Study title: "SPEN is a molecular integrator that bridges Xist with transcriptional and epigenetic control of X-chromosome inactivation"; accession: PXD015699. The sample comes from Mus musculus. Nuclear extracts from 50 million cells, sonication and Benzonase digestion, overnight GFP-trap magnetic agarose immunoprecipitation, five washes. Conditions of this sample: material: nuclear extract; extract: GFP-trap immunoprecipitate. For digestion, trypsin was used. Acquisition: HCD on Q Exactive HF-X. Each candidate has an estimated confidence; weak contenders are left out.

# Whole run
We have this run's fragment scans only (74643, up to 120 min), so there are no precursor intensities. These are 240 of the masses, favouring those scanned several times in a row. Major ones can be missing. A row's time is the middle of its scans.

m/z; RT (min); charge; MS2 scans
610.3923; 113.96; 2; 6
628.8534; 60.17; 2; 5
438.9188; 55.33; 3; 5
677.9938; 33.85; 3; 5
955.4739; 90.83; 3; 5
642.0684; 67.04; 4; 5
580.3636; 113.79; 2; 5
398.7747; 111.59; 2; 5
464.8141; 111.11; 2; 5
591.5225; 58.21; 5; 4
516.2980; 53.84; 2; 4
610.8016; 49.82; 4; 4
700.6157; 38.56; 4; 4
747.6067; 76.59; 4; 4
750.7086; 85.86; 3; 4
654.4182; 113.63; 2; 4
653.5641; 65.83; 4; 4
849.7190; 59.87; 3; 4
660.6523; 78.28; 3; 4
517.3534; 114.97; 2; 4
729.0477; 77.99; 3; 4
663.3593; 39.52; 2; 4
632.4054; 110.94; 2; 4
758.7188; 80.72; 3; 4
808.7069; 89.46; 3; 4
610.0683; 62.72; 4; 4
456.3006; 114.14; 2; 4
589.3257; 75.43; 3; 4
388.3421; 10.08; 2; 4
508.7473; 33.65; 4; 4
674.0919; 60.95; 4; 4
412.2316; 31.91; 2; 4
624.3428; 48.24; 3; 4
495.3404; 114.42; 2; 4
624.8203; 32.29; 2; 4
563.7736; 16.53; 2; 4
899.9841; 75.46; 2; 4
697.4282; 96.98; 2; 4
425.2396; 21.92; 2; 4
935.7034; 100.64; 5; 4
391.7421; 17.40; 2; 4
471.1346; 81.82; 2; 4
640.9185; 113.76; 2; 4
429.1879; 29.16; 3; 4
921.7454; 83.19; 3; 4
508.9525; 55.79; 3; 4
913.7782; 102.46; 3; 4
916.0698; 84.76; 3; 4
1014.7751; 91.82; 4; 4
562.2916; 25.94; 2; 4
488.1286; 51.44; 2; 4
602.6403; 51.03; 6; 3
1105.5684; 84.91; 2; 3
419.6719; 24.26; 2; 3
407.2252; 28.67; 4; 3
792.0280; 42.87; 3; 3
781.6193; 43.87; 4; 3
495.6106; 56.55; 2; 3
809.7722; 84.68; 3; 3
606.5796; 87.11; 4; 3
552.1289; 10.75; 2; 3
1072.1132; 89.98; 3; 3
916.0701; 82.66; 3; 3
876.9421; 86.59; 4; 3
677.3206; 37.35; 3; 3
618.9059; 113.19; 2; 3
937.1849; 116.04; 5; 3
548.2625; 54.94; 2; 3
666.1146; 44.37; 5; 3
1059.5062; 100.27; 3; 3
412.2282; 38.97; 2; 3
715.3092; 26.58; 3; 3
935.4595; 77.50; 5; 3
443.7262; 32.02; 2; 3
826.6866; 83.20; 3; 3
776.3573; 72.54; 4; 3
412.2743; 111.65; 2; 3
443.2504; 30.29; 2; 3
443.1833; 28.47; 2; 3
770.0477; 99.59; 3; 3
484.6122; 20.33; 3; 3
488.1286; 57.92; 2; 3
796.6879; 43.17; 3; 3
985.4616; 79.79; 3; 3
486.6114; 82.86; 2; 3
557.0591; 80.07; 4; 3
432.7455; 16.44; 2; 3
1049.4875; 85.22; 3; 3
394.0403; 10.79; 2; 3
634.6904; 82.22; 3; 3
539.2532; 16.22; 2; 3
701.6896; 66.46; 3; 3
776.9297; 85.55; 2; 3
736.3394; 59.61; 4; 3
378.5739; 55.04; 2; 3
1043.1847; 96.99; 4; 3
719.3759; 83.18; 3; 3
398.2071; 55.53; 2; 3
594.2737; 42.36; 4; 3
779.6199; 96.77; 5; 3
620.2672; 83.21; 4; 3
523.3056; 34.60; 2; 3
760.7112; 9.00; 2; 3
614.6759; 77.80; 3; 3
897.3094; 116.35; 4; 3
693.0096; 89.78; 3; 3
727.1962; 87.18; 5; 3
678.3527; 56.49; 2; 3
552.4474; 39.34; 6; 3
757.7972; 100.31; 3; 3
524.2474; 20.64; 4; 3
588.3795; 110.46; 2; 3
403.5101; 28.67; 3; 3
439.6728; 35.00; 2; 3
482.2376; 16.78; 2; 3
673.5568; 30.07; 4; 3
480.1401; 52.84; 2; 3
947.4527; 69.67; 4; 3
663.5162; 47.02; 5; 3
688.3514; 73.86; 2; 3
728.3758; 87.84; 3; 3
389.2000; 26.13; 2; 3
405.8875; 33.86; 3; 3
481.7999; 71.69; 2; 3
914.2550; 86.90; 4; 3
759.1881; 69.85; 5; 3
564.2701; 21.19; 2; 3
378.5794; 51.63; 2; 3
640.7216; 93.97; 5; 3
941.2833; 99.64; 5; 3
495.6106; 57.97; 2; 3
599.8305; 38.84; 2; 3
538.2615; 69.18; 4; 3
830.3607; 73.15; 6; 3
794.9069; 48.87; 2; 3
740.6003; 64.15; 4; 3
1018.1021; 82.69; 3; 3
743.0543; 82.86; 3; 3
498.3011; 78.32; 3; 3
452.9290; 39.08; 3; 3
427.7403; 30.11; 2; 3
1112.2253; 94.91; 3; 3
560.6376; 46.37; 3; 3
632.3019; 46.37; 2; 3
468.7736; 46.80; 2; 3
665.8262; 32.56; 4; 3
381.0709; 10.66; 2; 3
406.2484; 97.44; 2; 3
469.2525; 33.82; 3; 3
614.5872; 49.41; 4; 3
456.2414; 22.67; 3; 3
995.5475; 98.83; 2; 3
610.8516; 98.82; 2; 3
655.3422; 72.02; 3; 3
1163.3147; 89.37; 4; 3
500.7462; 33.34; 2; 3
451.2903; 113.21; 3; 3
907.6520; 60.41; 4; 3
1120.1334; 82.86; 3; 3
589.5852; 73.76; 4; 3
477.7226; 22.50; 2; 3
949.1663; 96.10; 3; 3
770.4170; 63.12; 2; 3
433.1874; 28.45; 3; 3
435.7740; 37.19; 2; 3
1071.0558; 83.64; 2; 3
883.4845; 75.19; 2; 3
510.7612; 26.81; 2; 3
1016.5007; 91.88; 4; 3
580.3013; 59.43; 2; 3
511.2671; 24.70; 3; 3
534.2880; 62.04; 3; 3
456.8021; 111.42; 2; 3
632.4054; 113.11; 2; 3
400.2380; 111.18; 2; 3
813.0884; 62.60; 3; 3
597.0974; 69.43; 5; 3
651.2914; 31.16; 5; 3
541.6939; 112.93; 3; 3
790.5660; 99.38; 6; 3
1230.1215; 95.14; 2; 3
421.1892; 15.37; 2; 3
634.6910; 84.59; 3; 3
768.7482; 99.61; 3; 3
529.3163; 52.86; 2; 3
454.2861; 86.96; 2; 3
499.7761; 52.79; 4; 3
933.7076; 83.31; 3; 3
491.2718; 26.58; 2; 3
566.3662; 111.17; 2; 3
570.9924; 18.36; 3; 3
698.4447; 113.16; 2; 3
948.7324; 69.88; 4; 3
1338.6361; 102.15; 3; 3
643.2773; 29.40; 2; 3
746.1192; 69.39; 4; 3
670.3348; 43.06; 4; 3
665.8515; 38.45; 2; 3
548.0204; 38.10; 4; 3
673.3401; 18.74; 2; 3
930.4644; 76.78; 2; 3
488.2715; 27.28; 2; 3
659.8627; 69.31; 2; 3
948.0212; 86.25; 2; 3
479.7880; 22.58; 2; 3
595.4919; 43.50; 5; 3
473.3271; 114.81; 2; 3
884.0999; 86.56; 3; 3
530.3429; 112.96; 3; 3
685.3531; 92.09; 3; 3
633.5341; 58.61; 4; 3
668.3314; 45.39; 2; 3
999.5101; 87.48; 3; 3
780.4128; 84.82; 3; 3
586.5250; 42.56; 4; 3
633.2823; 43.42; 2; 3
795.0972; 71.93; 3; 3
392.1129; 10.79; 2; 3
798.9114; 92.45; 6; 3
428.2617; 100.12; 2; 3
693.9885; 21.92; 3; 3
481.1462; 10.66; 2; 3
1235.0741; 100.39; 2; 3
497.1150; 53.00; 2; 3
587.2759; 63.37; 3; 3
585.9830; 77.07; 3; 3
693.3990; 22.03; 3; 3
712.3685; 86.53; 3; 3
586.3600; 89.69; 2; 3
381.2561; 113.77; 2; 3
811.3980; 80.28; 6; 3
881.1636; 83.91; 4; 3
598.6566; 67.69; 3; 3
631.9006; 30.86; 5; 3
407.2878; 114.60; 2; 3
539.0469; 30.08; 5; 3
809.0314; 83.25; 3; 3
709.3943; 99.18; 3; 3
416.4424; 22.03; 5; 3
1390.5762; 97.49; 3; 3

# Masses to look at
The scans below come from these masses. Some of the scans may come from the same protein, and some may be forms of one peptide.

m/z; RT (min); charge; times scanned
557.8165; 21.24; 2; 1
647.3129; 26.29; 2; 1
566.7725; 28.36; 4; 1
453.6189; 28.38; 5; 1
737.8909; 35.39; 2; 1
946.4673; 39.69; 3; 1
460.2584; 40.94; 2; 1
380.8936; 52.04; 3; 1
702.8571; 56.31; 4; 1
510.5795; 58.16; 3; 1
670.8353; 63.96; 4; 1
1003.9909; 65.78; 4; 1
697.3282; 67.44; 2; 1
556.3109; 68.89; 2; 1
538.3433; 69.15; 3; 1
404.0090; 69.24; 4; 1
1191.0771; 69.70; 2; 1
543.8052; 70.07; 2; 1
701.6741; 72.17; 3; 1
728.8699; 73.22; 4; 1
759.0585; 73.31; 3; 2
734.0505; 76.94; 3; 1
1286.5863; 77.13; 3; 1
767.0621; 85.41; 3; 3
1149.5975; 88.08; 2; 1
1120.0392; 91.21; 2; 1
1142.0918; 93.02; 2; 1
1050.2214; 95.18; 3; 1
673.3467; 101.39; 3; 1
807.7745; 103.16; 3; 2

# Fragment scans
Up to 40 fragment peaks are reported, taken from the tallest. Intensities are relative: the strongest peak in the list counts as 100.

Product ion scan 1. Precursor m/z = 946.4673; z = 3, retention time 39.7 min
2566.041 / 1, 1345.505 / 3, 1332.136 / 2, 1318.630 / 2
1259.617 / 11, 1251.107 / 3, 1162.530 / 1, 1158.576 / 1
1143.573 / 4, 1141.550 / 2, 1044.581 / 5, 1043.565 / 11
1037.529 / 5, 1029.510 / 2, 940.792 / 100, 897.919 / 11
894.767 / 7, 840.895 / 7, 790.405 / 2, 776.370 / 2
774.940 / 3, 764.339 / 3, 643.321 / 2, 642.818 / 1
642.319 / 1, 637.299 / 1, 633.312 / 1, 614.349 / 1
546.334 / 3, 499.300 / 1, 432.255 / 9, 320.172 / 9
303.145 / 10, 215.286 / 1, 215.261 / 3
Leading candidate: YRPSMEGYRAPSRQDVYGPQPQVR (highly likely, 90%)
Protein: Catenin delta-1 (Ctnnd1, P30999)
Annotated peaks:
- 499.300: y4
- 1043.565: y9
- 1158.576: y10
- 1037.529: y18^2
- 1259.617: y22^2
- 320.172: b2
- 764.339: b6
- 776.370: b13^2
- 897.919: b15^2
- 1332.136: b23^2
- 1141.550: y10-NH3
- 1251.107: y22-NH3^2
- 303.145: b2-NH3
- 940.792: p-NH3^3

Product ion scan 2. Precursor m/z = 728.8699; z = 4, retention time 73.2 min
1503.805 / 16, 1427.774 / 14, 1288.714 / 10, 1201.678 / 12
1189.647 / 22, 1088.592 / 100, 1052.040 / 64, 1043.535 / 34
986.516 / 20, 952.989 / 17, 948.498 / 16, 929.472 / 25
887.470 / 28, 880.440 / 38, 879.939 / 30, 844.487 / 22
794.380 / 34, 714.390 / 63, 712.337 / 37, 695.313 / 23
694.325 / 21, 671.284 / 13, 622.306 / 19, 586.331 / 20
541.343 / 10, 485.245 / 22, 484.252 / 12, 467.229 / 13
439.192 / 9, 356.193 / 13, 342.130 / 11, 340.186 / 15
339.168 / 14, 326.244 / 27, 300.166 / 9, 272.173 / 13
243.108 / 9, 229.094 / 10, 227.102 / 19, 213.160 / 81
Leading candidate: [-17.0265]-QNLQGGNVPTM[+15.9949]NGVSQVLQNVLHHSNK (highly likely, 90%)
Protein: Probable JmjC domain-containing histone demethylation protein 2C (Jmjd1c, Q69ZK6)
Annotated peaks:
- 485.245: y4
- 622.306: y5
- 948.498: y8
- 1189.647: y10
- 1288.714: y11
- 1503.805: y13
- 887.470: y16^2
- 339.168: b3
- 467.229: b4
- 695.313: b7
- 794.380: b8
- 229.094: internal-GGN
- 243.108: internal-QGG
- 356.193: internal-NLQ

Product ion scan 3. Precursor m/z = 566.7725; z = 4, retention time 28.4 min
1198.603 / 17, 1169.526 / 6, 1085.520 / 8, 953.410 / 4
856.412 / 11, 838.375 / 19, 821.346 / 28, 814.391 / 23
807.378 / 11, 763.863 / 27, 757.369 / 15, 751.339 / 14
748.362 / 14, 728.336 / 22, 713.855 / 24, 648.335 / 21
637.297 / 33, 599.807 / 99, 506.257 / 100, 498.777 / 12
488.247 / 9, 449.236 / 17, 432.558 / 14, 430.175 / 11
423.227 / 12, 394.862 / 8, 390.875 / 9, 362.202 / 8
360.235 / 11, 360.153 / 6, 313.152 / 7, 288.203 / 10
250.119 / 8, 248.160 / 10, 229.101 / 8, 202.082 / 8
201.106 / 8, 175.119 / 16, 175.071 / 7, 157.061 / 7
Leading candidate: SDKKPDREEIPMSNMGSNTK (almost certain, 99%)
Protein: Catenin delta-1 (Ctnnd1, P30999)
Annotated peaks:
- 248.160: y2
- 362.202: y3
- 449.236: y4
- 506.257: y5
- 637.297: y6
- 751.339: y7
- 838.375: y8
- 1085.520: b9
- 1198.603: b10
- 599.807: b10^2
- 648.335: b11^2
- 432.558: b11^3
- 713.855: b12^2
- 757.369: b13^2
- 814.391: b14^2
- 488.247: y5-H2O
- 821.346: y8-NH3
- 313.152: b3-H2O
- 748.362: b13-H2O^2
- 175.071: a2
- 201.106: internal-PM-CO
- 202.082: internal-SN
- 229.101: internal-PM
- 360.153: internal-GSNT
- 430.175: internal-PMSN

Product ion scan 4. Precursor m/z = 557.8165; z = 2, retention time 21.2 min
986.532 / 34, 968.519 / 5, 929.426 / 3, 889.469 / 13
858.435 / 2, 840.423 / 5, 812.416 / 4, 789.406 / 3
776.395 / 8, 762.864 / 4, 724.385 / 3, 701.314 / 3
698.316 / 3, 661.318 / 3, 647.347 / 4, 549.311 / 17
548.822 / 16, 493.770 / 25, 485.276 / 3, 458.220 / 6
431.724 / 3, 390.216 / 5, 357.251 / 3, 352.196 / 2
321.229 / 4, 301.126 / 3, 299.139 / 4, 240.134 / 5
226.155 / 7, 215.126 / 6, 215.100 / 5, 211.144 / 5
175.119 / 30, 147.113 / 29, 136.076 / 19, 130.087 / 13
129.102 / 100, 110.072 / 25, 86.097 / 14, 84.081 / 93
Leading candidate: KPLEKEGWK (almost certain, 99%)
Protein: Catenin delta-1 (Ctnnd1, P30999)
Annotated peaks:
- 147.113: y1
- 390.216: y3
- 647.347: y5
- 776.395: y6
- 889.469: y7
- 986.532: y8
- 493.770: y8^2
- 226.155: b2
- 968.519: b8
- 129.102: y1-H2O
- 130.087: y1-NH3
- 321.229: b3-H2O
- 84.081: imm. K-NH3
- 86.097: imm. L/I

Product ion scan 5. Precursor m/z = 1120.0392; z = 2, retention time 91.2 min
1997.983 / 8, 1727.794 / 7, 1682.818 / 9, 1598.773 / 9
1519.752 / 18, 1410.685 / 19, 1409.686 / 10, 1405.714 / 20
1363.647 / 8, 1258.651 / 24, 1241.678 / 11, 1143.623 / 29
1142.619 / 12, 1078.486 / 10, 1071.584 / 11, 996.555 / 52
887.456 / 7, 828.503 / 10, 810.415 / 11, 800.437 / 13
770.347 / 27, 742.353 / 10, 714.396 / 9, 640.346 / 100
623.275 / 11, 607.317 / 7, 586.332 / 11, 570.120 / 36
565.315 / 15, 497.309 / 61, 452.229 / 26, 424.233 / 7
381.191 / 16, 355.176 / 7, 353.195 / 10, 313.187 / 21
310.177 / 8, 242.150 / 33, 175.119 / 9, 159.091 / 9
Leading candidate: LQAEDYNFDFPVSCLPGPVK (almost certain, 99%)
Protein: Sphingomyelin phosphodiesterase 4 (Smpd4, Q6ZPR5)
Annotated peaks:
- 497.309: y5
- 800.437: y8
- 996.555: y10
- 1143.623: y11
- 1258.651: y12
- 1405.714: y13
- 1519.752: y14
- 1682.818: y15
- 242.150: b2
- 313.187: b3

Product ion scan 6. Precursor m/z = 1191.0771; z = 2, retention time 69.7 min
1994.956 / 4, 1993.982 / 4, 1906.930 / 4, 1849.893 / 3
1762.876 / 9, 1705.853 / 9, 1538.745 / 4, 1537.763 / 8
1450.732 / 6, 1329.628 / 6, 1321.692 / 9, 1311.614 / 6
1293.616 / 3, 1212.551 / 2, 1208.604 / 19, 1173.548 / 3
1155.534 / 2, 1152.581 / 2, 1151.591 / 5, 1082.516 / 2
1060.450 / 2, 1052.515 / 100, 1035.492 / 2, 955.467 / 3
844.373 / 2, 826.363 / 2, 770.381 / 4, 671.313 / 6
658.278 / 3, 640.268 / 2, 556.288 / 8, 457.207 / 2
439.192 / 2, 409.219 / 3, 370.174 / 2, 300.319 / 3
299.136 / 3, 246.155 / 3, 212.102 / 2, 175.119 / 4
Leading candidate: ASASASGSGPASELGVPGQVDFYAR (almost certain, 99%)
Protein: [Pyruvate dehydrogenase (acetyl-transferring)] kinase isozyme 1, mitochondrial (Pdk1, Q8BFP9)
Annotated peaks:
- 175.119: y1
- 246.155: y2
- 409.219: y3
- 556.288: y4
- 671.313: y5
- 770.381: y6
- 955.467: y8
- 1052.515: y9
- 1151.591: y10
- 1208.604: y11
- 1321.692: y12
- 1450.732: y13
- 1537.763: y14
- 1705.853: y16
- 1762.876: y17
- 1849.893: y18
- 1906.930: y19
- 1993.982: y20
- 844.373: b11
- 1060.450: b13
- 1173.548: b14
- 1329.628: b16
- 1035.492: y9-NH3
- 212.102: b3-H2O
- 299.136: b4-H2O
- 370.174: b5-H2O
- 457.207: b6-H2O
- 658.278: b9-H2O
- 826.363: b11-H2O
- 1212.551: b15-H2O
- 1311.614: b16-H2O

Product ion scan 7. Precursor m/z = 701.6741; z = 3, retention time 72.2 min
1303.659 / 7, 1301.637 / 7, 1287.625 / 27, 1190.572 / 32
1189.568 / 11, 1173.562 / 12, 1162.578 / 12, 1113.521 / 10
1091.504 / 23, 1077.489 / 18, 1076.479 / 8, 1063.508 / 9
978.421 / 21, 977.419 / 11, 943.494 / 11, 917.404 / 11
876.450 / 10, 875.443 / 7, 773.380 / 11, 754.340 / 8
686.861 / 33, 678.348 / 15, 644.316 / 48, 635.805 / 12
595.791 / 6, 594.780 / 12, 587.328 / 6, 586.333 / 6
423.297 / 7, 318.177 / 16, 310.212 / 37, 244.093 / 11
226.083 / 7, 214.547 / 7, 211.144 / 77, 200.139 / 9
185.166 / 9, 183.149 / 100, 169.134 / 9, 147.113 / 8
Leading candidate: VGSTDAGIAFAPVYSMGTSSGK (about even, 60%)
Protein: Probable JmjC domain-containing histone demethylation protein 2C (Jmjd1c, Q69ZK6), if the peptide is right
Annotated peaks:
- 147.113: y1
- 754.340: y8
- 917.404: y9
- 1113.521: y11

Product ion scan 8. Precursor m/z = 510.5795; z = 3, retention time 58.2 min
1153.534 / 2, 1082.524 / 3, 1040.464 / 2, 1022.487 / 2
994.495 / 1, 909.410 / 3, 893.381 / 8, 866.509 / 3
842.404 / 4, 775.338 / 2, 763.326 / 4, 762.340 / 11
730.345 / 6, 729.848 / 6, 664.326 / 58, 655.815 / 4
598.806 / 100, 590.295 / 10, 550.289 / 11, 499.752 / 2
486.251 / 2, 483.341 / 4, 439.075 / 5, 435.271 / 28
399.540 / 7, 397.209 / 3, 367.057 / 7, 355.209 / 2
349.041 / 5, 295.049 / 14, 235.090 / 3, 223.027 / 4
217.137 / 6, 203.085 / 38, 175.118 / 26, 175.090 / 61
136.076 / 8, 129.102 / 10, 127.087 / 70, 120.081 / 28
Leading candidate: AMMPTRYEDFLR (almost certain, 99%)
Protein: Probable JmjC domain-containing histone demethylation protein 2C (Jmjd1c, Q69ZK6)
Annotated peaks:
- 175.118: y1
- 435.271: y3
- 842.404: y6
- 499.752: y7^2
- 598.806: y9^2
- 399.540: y9^3
- 664.326: y10^2
- 729.848: y11^2
- 203.085: b2
- 1082.524: y8-NH3
- 590.295: y9-NH3^2
- 655.815: y10-NH3^2
- 175.090: a2
- 355.209: internal-PTR
- 486.251: internal-MPTR
- 762.340: internal-PTRYED
- 120.081: imm. F
- 136.076: imm. Y
- 730.345: y11^2 13C

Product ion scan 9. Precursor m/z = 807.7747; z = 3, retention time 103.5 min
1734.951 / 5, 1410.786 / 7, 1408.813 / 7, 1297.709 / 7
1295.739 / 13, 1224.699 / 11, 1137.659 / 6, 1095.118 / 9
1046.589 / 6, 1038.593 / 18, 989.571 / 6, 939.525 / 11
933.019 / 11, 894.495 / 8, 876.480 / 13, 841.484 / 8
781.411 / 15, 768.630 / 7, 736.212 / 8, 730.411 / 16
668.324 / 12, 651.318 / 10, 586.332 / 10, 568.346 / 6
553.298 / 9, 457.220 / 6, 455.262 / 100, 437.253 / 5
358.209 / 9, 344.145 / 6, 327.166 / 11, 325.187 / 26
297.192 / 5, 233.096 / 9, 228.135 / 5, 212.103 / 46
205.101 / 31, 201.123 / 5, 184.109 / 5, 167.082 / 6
Leading candidate: TMPNILDDIIASVVENKIPPNK (almost certain, 99%)
Protein: Probable JmjC domain-containing histone demethylation protein 2C (Jmjd1c, Q69ZK6)
Annotated peaks:
- 358.209: y3
- 455.262: y4
- 228.135: y4^2
- 568.346: y5
- 939.525: y8
- 1038.593: y9
- 1137.659: y10
- 1224.699: y11
- 1295.739: y12
- 1408.813: y13
- 876.480: y16^2
- 933.019: y17^2
- 989.571: y18^2
- 1046.589: y19^2
- 1095.118: y20^2
- 730.411: y20^3
- 233.096: b2
- 437.253: y4-H2O
- 1734.951: y16-NH3
- 205.101: a2
- 184.109: internal-PN-CO
- 212.103: internal-PN
- 325.187: internal-PNI
- 344.145: internal-LDD
- 553.298: internal-PNILD
- 668.324: internal-PNILDD

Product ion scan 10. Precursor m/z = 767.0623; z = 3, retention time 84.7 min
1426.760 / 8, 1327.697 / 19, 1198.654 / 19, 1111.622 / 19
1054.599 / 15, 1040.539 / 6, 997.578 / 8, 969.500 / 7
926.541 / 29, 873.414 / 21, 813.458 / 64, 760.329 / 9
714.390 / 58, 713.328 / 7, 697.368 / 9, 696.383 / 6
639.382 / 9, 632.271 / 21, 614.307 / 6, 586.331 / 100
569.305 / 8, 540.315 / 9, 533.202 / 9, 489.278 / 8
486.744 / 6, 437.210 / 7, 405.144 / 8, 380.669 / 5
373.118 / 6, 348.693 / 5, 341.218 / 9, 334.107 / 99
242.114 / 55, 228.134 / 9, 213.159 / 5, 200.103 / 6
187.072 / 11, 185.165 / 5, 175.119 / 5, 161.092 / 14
Leading candidate: unknown

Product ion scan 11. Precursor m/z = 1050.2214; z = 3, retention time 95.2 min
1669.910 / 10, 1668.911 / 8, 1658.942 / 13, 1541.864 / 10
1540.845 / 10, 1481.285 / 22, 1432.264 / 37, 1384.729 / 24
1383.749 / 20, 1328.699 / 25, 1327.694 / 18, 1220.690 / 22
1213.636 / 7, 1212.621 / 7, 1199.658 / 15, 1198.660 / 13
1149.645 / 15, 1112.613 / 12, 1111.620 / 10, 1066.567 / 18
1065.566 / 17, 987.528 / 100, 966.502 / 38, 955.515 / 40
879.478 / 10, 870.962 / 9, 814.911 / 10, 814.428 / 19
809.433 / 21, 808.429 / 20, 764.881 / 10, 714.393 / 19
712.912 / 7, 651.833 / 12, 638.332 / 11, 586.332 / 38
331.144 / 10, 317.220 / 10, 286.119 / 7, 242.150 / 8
Leading candidate: GMPPPSNWRQPELPEVIAMLGFRLDAVK (about even, 60%)
Protein: Catenin delta-1 (Ctnnd1, P30999), if the peptide is right
Annotated peaks:
- 317.220: y3
- 1149.645: y10
- 1220.690: y11
- 1658.942: y15
- 1383.749: y24^2
- 1432.264: y25^2
- 286.119: b3

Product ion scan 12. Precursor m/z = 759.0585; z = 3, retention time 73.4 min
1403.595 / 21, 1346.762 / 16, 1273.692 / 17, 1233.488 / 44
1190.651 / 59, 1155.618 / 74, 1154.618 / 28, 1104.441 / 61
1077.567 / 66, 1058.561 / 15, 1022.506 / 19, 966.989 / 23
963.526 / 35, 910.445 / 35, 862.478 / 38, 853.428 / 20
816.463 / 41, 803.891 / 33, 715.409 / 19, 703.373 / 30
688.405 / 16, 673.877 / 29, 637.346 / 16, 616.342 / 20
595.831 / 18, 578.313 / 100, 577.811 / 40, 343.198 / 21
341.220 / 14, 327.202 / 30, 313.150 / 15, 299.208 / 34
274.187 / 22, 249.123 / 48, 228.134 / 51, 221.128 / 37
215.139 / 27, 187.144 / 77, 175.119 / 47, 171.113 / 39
Leading candidate: TIQLNVCNSEEVEKAVETIR (highly likely, 90%)
Protein: D-beta-hydroxybutyrate dehydrogenase, mitochondrial (Bdh1, Q80XN0)
Annotated peaks:
- 175.119: y1
- 688.405: y6
- 803.891: y14^2
- 853.428: y15^2
- 910.445: y16^2
- 966.989: y17^2
- 215.139: b2
- 343.198: b3
- 1022.506: y18-NH3^2
- 187.144: a2
- 299.208: internal-KAV
Likely interfering peptide: AVGVLNFLEEAAKR, 2+, precursor 758.93. Ions: b2 171.113, b3 228.134, b4 327.202, y6 703.373, y7 816.463, y8 963.526, y9 1077.567, y10 1190.651

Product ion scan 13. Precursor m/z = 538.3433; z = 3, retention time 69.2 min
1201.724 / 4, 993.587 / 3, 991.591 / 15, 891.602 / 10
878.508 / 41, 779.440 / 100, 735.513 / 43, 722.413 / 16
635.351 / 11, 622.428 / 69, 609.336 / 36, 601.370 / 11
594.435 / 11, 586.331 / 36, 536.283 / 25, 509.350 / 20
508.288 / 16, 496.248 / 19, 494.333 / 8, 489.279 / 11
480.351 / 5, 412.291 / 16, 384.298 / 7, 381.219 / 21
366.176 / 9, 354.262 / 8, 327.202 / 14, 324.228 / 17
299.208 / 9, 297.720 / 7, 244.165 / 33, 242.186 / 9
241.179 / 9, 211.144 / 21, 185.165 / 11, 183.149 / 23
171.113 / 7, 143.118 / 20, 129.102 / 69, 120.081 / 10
Leading candidate: LKGIPILVGLLDHPK (almost certain, 99%)
Protein: Catenin delta-1 (Ctnnd1, P30999)
Annotated peaks:
- 244.165: y2
- 496.248: y4
- 609.336: y5
- 722.413: y6
- 779.440: y7
- 878.508: y8
- 991.591: y9
- 1201.724: y11
- 601.370: y11^2
- 242.186: b2
- 299.208: b3
- 412.291: b4
- 622.428: b6
- 735.513: b7
- 891.602: b9
- 129.102: y1-H2O
- 494.333: b10-NH3^2
- 384.298: a4
- 594.435: a6
- 143.118: internal-GI-CO
- 171.113: internal-GI
- 183.149: internal-IP-CO
- 211.144: internal-IP
- 324.228: internal-IPI
- 366.176: internal-LDH

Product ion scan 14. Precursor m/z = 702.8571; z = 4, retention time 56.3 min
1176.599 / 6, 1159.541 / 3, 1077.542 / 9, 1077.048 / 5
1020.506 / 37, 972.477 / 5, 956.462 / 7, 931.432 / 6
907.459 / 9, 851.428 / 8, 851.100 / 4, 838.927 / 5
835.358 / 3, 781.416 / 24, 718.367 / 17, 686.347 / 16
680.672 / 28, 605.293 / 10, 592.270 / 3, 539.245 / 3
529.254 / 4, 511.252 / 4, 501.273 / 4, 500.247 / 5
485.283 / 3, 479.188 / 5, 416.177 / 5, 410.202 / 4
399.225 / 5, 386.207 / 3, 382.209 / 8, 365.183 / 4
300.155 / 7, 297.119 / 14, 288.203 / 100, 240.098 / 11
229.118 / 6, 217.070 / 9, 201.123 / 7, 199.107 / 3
Leading candidate: EQGLEVLPEHDPIRDQSWYVNRK (highly likely, 90%)
Protein: Probable JmjC domain-containing histone demethylation protein 2C (Jmjd1c, Q69ZK6)
Annotated peaks:
- 781.416: y12^2
- 838.927: y13^2
- 907.459: y14^2
- 1020.506: y16^2
- 680.672: y16^3
- 1077.048: y17^2
- 718.367: y17^3
- 851.100: y21^3
- 972.477: b17^2
- 240.098: b2-H2O
- 297.119: b3-H2O
- 410.202: b4-H2O
- 539.245: b5-H2O
- 300.155: internal-GLE
- 399.225: internal-GLEV
- 479.188: internal-PEHD
- 851.428: y21^3 13C
- 1077.542: y17^2 13C

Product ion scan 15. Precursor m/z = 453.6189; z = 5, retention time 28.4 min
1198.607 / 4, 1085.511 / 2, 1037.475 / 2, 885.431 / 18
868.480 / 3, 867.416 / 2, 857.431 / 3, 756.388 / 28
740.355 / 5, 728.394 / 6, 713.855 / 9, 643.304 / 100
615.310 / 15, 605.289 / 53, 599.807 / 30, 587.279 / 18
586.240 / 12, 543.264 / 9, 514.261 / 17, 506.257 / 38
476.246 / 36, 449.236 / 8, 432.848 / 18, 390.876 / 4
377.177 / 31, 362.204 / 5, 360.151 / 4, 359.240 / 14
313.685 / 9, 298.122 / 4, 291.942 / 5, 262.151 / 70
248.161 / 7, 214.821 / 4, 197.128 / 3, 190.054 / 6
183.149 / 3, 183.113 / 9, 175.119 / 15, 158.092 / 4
The same neutral mass as scan 3, in a different charge state and at about the same time. Recurring here: scan 3's b10, b10^2, b12^2, y2, y3, y4 and y5.
Leading candidate: SDKKPDREEIPMSNMGSNTK (highly likely, 90%)
Protein: Catenin delta-1 (Ctnnd1, P30999)
Annotated peaks:
- 248.161: y2
- 362.204: y3
- 449.236: y4
- 506.257: y5
- 543.264: b9^2
- 1198.607: b10
- 599.807: b10^2
- 713.855: b12^2
- 360.151: internal-GSNT
- 740.355: internal-PDREEI

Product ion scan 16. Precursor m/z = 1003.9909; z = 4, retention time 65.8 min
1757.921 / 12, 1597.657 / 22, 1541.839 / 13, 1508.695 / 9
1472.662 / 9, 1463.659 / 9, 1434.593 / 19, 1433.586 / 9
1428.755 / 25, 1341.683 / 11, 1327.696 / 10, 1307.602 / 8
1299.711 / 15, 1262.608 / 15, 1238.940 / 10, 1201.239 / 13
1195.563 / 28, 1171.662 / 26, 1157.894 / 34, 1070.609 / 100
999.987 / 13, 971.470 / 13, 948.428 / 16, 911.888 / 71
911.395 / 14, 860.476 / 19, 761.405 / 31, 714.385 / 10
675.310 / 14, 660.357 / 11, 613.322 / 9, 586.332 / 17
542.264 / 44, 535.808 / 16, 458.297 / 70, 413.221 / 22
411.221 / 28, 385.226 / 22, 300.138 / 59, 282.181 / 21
Leading candidate: MPAIEPNPENTHSTTDLVNGHSEIEQTPLVTSDPTLK (highly likely, 90%)
Protein: Zinc finger protein 654 (Znf654, Q9DAU9)
Annotated peaks:
- 458.297: y4
- 660.357: y6
- 761.405: y7
- 860.476: y8
- 1070.609: y10
- 535.808: y10^2
- 1171.662: y11
- 586.332: y11^2
- 1299.711: y12
- 1428.755: y13
- 1541.839: y14
- 1757.921: y16
- 1341.683: y25^2
- 1157.894: y32^3
- 300.138: b3
- 413.221: b4
- 542.264: b5
- 1463.659: b27-NH3^2
- 385.226: a4
- 282.181: internal-PAI
- 411.221: internal-PAIE
- 613.322: internal-PLVTSD

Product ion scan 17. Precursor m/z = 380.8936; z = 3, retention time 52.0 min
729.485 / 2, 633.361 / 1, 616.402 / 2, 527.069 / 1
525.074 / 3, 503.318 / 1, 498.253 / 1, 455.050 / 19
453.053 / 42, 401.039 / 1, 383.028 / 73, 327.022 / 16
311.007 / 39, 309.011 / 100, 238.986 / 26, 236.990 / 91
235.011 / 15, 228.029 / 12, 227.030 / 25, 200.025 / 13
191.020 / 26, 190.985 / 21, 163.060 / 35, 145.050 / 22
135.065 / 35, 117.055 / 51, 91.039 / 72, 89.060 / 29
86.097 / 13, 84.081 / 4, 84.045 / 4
Leading candidate: TFYLIKDIK (highly likely, 90%)
Protein: Pescadillo homolog (Pes1, Q9EQ61)
Annotated peaks:
- 503.318: y4
- 616.402: y5
- 729.485: y6
- 84.081: imm. K-NH3
- 86.097: imm. L/I

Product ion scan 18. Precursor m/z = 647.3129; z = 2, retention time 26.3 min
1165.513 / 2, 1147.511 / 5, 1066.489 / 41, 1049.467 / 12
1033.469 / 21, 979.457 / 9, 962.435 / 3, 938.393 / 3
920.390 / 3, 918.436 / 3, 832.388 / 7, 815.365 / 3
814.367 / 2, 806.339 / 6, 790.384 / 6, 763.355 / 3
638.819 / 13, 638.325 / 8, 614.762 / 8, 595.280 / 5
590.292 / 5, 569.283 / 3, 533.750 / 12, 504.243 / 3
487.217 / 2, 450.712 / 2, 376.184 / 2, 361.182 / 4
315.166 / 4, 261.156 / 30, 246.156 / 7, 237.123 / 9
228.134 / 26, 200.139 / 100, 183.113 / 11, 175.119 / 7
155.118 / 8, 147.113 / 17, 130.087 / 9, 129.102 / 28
Leading candidate: NISFGRDQDNK (almost certain, 99%)
Protein: Catenin delta-1 (Ctnnd1, P30999)
Annotated peaks:
- 147.113: y1
- 261.156: y2
- 376.184: y3
- 504.243: y4
- 832.388: y7
- 979.457: y8
- 1066.489: y9
- 533.750: y9^2
- 590.292: y10^2
- 228.134: b2
- 315.166: b3
- 790.384: b7
- 918.436: b8
- 1033.469: b9
- 1147.511: b10
- 129.102: y1-H2O
- 130.087: y1-NH3
- 487.217: y4-NH3
- 815.365: y7-NH3
- 962.435: y8-NH3
- 1049.467: y9-NH3
- 200.139: a2

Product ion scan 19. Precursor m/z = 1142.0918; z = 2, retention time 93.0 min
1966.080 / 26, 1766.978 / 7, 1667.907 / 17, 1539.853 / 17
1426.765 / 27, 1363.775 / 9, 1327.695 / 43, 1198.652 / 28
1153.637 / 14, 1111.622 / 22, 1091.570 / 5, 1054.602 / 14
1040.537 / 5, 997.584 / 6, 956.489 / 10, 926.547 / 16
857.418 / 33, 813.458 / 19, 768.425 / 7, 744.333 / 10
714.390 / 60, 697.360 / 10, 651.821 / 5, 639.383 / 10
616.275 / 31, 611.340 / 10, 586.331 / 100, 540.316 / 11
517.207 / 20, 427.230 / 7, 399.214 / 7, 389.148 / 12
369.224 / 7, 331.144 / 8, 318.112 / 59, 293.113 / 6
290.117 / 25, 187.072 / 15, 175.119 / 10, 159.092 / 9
Leading candidate: DQMIQQLQ[+0.9840]PRADLLQDITR (less likely, 30%) or DQMIQQLQPRADLLQ[+0.9840]DITR (less likely, 25%)
Protein: Vimentin-type intermediate filament-associated coiled-coil protein (Vmac, Q8BP01), if the peptide is right
Annotated peaks for the first candidate:
- 175.119: y1
- 1426.765: y12
- 1539.853: y13
- 1667.907: y14
- 616.275: b5
- 744.333: b6
- 857.418: b7

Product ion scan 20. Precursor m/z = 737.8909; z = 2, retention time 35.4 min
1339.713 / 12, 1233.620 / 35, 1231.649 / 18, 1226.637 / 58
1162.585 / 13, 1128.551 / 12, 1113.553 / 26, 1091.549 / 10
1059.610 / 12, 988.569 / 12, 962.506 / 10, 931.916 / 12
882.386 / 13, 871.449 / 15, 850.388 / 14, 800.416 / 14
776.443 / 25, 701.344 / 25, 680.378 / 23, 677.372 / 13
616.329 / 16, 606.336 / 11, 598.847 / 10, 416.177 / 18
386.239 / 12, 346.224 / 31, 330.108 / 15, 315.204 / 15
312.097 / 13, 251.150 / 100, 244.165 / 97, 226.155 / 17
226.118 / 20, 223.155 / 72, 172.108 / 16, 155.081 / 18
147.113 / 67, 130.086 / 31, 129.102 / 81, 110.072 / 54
Leading candidate: DKGDAGVKELDSLK (highly likely, 90%)
Protein: D-beta-hydroxybutyrate dehydrogenase, mitochondrial (Bdh1, Q80XN0)
Annotated peaks:
- 147.113: y1
- 988.569: y9
- 1059.610: y10
- 1231.649: y12
- 616.329: y12^2
- 680.378: y13^2
- 416.177: b4
- 1128.551: b11
- 129.102: y1-H2O
- 130.086: y1-NH3
- 226.118: b2-H2O

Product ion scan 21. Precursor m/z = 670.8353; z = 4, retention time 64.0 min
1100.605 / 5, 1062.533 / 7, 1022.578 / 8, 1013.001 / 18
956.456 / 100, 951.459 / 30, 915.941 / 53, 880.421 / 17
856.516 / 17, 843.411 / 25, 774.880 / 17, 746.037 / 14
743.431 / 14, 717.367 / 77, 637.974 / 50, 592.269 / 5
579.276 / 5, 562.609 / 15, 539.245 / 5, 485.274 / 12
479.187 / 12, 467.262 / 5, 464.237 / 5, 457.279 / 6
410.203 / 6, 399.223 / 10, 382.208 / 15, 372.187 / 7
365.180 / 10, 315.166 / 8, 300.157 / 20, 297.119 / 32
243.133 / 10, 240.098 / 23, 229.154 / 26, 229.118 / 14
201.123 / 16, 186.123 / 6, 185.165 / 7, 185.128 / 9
Relative to scan 14, this peptide measures about 128.09 Da lighter. Shifted by that mass, divided by the ion's charge: scan 14's y12^2 to 717.367 (y11^2 here), y13^2 to 774.880 (y12^2 here), y14^2 to 843.411 (y13^2 here), y16^2 to 956.456 (y15^2 here), y16^3 to 637.974 (y15^3 here).
Leading candidate: EQGLEVLPEHDPIRDQSWYVNR (highly likely, 90%)
Protein: Probable JmjC domain-containing histone demethylation protein 2C (Jmjd1c, Q69ZK6)
Annotated peaks:
- 717.367: y11^2
- 774.880: y12^2
- 843.411: y13^2
- 562.609: y13^3
- 956.456: y15^2
- 637.974: y15^3
- 1013.001: y16^2
- 1062.533: y17^2
- 240.098: b2-H2O
- 297.119: b3-H2O
- 410.203: b4-H2O
- 539.245: b5-H2O
- 201.123: internal-EV-CO
- 229.118: internal-EV
- 243.133: internal-LE
- 300.157: internal-GLE
- 399.223: internal-GLEV
- 479.187: internal-PEHD

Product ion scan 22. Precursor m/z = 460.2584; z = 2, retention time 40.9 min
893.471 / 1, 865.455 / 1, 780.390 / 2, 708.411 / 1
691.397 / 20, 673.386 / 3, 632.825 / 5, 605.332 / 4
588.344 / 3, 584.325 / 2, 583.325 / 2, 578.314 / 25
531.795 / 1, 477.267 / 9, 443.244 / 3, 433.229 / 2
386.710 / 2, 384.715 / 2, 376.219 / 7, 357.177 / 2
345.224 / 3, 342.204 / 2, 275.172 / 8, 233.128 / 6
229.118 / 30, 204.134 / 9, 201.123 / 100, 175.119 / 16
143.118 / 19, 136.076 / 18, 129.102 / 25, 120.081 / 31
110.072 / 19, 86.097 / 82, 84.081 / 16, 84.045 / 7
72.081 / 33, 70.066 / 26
Leading candidate: DLLTTTAGK (almost certain, 99%)
Protein: Probable JmjC domain-containing histone demethylation protein 2C (Jmjd1c, Q69ZK6)
Annotated peaks:
- 204.134: y2
- 275.172: y3
- 376.219: y4
- 477.267: y5
- 578.314: y6
- 691.397: y7
- 229.118: b2
- 342.204: b3
- 129.102: y1-H2O
- 673.386: y7-H2O
- 201.123: a2
- 84.081: imm. K-NH3
- 86.097: imm. L/I

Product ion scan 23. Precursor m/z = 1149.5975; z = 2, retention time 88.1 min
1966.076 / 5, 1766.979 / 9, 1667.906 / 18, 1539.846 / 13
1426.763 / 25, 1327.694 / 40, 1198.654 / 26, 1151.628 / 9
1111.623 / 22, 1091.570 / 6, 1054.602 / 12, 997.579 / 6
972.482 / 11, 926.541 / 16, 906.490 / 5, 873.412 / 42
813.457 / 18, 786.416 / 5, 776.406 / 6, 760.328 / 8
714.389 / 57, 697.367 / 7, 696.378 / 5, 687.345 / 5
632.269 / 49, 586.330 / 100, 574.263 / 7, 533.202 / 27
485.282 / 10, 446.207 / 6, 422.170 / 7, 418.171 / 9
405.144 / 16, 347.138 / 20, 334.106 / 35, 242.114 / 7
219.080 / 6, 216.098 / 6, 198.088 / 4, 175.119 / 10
Leading candidate: DQM[+15.9949]IQQLQPRADLLQDITR (about even, 45%)
Protein: Vimentin-type intermediate filament-associated coiled-coil protein (Vmac, Q8BP01), if the peptide is right
Annotated peaks:
- 175.119: y1
- 632.269: b5
- 760.328: b6
- 873.412: b7
- 216.098: a2

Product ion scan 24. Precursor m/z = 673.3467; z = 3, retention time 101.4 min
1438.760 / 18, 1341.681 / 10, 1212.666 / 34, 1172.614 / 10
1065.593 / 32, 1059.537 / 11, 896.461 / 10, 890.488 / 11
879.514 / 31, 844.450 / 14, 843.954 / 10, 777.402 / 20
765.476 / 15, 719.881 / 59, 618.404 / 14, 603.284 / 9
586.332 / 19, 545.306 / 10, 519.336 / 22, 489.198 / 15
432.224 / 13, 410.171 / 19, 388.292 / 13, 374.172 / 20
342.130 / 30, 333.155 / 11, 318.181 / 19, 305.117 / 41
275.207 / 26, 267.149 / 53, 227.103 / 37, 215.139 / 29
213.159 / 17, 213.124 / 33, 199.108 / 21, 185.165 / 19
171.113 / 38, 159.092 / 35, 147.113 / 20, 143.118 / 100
Leading candidate: GLFFDPEFWNFVMIKK (almost certain, 99%)
Protein: Zinc finger protein 654 (Znf654, Q9DAU9)
Annotated peaks:
- 147.113: y1
- 275.207: y2
- 388.292: y3
- 519.336: y4
- 618.404: y5
- 765.476: y6
- 879.514: y7
- 1065.593: y8
- 1212.666: y9
- 1341.681: y10
- 1438.760: y11
- 719.881: y11^2
- 777.402: y12^2
- 171.113: b2
- 318.181: b3
- 143.118: a2
- 199.108: internal-PE-CO
- 227.103: internal-PE
- 342.130: internal-DPE
- 374.172: internal-PEF
- 410.171: internal-FFD
- 489.198: internal-FDPE
- 159.092: imm. W

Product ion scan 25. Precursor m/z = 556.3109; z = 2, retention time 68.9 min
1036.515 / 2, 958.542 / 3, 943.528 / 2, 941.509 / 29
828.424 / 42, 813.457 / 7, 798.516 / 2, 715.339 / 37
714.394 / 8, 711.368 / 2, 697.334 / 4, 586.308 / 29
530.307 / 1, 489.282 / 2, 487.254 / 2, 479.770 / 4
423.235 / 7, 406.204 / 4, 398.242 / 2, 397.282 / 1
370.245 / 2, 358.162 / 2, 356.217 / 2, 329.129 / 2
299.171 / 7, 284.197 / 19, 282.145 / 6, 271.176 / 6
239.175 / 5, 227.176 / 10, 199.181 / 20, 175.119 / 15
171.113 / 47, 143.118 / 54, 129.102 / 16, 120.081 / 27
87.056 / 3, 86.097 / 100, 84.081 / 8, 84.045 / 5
Leading candidate: AVILEYFTR (almost certain, 99%)
Protein: Ribonuclease P protein subunit p29 (Pop4, Q9CR08)
Annotated peaks:
- 175.119: y1
- 423.235: y3
- 715.339: y5
- 828.424: y6
- 941.509: y7
- 171.113: b2
- 284.197: b3
- 397.282: b4
- 697.334: y5-H2O
- 143.118: a2
- 199.181: internal-IL-CO
- 227.176: internal-IL
- 356.217: internal-ILE
- 84.045: imm. E-H2O
- 86.097: imm. L/I
- 120.081: imm. F

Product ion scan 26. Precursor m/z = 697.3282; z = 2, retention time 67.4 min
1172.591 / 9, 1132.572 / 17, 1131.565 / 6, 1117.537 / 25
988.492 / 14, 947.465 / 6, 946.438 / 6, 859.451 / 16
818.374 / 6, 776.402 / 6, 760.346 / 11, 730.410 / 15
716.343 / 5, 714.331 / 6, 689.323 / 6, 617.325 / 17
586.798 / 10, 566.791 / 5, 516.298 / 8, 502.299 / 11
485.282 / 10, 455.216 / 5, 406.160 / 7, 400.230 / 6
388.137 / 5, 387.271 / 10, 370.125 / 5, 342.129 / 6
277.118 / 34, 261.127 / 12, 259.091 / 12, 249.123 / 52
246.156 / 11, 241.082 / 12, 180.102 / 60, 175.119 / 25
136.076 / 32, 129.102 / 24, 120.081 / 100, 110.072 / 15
Leading candidate: FEEEELDDVLR (almost certain, 99%)
Protein: Probable JmjC domain-containing histone demethylation protein 2C (Jmjd1c, Q69ZK6)
Annotated peaks:
- 175.119: y1
- 387.271: y3
- 502.299: y4
- 617.325: y5
- 730.410: y6
- 859.451: y7
- 988.492: y8
- 1117.537: y9
- 277.118: b2
- 406.160: b3
- 249.123: a2
- 241.082: internal-EE-H2O
- 259.091: internal-EE
- 370.125: internal-EEE-H2O
- 388.137: internal-EEE
- 120.081: imm. F

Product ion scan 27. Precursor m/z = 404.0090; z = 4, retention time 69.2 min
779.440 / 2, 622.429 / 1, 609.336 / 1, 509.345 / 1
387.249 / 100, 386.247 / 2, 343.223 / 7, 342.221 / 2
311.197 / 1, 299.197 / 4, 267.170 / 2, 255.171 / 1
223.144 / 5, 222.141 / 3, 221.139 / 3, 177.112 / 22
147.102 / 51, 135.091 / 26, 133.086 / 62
The same neutral mass as scan 13, in a different charge state and at about the same time. Recurring here: that scan's b6, y5 and y7.
Leading candidate: LKGIPILVGLLDHPK (highly likely, 90%)
Protein: Catenin delta-1 (Ctnnd1, P30999)
Annotated peaks:
- 609.336: y5
- 779.440: y7
- 509.345: b5
- 622.429: b6

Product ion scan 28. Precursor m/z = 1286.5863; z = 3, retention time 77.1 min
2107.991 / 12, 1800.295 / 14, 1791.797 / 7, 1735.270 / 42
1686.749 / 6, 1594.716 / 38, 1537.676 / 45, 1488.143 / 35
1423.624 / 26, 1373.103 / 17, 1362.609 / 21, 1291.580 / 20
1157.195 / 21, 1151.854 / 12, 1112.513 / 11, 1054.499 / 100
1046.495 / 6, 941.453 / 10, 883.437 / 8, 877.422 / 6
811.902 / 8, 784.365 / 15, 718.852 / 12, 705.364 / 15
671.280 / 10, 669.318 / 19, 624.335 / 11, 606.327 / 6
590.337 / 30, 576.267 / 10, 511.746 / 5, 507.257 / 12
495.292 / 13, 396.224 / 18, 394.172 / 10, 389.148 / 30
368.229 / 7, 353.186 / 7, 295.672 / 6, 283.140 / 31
Leading candidate: MQEPGQIVETYTEEDPEGAMSVVSVETTDDGTTRR (almost certain, 99%)
Protein: Catenin delta-1 (Ctnnd1, P30999)
Annotated peaks:
- 590.337: y5
- 295.672: y5^2
- 705.364: y6
- 353.186: y6^2
- 511.746: y9^2
- 576.267: y10^2
- 669.318: y12^2
- 718.852: y13^2
- 811.902: y15^2
- 877.422: y16^2
- 941.453: y18^2
- 2107.991: y20
- 1054.499: y20^2
- 1291.580: y24^2
- 1373.103: y25^2
- 1423.624: y26^2
- 1488.143: y27^2
- 1537.676: y28^2
- 1157.195: y32^3
- 389.148: b3
- 671.280: b6
- 784.365: b7
- 883.437: b8
- 283.140: internal-PGQ
- 396.224: internal-PGQI
- 495.292: internal-PGQIV
- 624.335: internal-PGQIVE

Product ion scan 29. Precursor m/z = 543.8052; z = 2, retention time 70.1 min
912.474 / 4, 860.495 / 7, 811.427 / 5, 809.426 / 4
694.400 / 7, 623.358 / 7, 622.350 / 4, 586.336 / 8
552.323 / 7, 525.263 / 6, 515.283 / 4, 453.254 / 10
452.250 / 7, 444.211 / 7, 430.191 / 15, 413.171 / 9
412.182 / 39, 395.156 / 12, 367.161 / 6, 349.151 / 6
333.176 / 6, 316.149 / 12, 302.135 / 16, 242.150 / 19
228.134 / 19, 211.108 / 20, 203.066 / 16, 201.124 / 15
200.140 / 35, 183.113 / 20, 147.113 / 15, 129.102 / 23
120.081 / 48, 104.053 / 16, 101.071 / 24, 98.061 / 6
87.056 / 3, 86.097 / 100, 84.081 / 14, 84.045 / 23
Leading candidate: none found

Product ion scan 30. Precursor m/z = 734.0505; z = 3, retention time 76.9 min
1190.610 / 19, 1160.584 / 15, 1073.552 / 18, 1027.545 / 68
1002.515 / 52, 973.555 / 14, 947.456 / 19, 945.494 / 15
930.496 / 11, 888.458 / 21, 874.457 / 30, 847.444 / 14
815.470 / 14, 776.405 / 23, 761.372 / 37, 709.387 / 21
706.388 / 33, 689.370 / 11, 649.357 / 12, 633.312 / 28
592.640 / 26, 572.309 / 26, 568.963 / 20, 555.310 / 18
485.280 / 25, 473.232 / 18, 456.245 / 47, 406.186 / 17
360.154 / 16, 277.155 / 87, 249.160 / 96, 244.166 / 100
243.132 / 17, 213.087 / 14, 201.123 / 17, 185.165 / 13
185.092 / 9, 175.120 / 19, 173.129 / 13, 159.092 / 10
Leading candidate: ESKTPAILEASAGAIQNLCAGR (highly likely, 90%)
Protein: Catenin delta-1 (Ctnnd1, P30999)
Annotated peaks:
- 175.120: y1
- 406.186: y4
- 633.312: y6
- 761.372: y7
- 874.457: y8
- 945.494: y9
- 1002.515: y10
- 1073.552: y11
- 1160.584: y12
- 1027.545: y21-NH3^2
- 709.387: b7-H2O

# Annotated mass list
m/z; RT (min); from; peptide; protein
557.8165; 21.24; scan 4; KPLEKEGWK; Ctnnd1
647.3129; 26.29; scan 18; NISFGRDQDNK; Ctnnd1
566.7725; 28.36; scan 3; SDKKPDREEIPMSNMGSNTK; Ctnnd1
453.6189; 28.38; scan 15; SDKKPDREEIPMSNMGSNTK; Ctnnd1
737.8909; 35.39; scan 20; DKGDAGVKELDSLK; Bdh1
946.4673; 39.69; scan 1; YRPSMEGYRAPSRQDVYGPQPQVR; Ctnnd1
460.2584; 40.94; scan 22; DLLTTTAGK; Jmjd1c
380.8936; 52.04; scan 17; TFYLIKDIK; Pes1
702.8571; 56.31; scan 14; EQGLEVLPEHDPIRDQSWYVNRK; Jmjd1c
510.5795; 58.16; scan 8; AMMPTRYEDFLR; Jmjd1c
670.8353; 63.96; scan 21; EQGLEVLPEHDPIRDQSWYVNR; Jmjd1c
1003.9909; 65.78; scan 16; MPAIEPNPENTHSTTDLVNGHSEIEQTPLVTSDPTLK; Znf654
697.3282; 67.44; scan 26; FEEEELDDVLR; Jmjd1c
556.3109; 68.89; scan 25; AVILEYFTR; Pop4
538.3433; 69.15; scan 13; LKGIPILVGLLDHPK; Ctnnd1
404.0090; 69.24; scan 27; LKGIPILVGLLDHPK; Ctnnd1
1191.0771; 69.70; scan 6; ASASASGSGPASELGVPGQVDFYAR; Pdk1
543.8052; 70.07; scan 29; unknown; -
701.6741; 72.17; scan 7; VGSTDAGIAFAPVYSMGTSSGK (uncertain); Jmjd1c, if the peptide is right
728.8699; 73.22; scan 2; [-17.0265]-QNLQGGNVPTM[+15.9949]NGVSQVLQNVLHHSNK; Jmjd1c
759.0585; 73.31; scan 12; TIQLNVCNSEEVEKAVETIR; Bdh1
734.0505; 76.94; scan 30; ESKTPAILEASAGAIQNLCAGR; Ctnnd1
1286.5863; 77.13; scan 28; MQEPGQIVETYTEEDPEGAMSVVSVETTDDGTTRR; Ctnnd1
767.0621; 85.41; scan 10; unknown; -
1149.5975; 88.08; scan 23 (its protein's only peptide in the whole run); DQM[+15.9949]IQQLQPRADLLQDITR (only a guess); Vmac, if the peptide is right (rests on one peptide)
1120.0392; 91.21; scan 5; LQAEDYNFDFPVSCLPGPVK; Smpd4
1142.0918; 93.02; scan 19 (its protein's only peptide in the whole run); DQMIQQLQ[+0.9840]PRADLLQDITR (only a guess); Vmac, if the peptide is right (rests on one peptide)
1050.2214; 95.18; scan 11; GMPPPSNWRQPELPEVIAMLGFRLDAVK (uncertain); Ctnnd1, if the peptide is right
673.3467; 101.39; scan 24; GLFFDPEFWNFVMIKK; Znf654
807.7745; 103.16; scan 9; TMPNILDDIIASVVENKIPPNK; Jmjd1c

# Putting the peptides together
- Scans 1, 3, 4, 13, 15, 18, 27, 28 and 30: 7 peptides of Catenin delta-1 (Ctnnd1, P30999). These scans cover residues 102-136, 241-264, 407-421, 434-444, 674-695, 837-845 and 879-898 of its 938 residues. Scan 11 may belong here too.
- Scans 2, 8, 9, 14, 21, 22 and 26: 7 peptides of Probable JmjC domain-containing histone demethylation protein 2C (Jmjd1c, Q69ZK6). These scans cover residues 1750-1776, 1878-1886, 1914-1935, 2082-2093, 2177-2187 and 2222-2244 of its 2350 residues. Scan 7 may belong here too.
- Scans 12 and 20: 2 peptides of D-beta-hydroxybutyrate dehydrogenase, mitochondrial (Bdh1, Q80XN0). These scans cover residues 90-103 and 109-128 of its 343 residues.
- Scans 16 and 24: 2 peptides of Zinc finger protein 654 (Znf654, Q9DAU9). These scans cover residues 444-459 and 944-980 of its 1112 residues.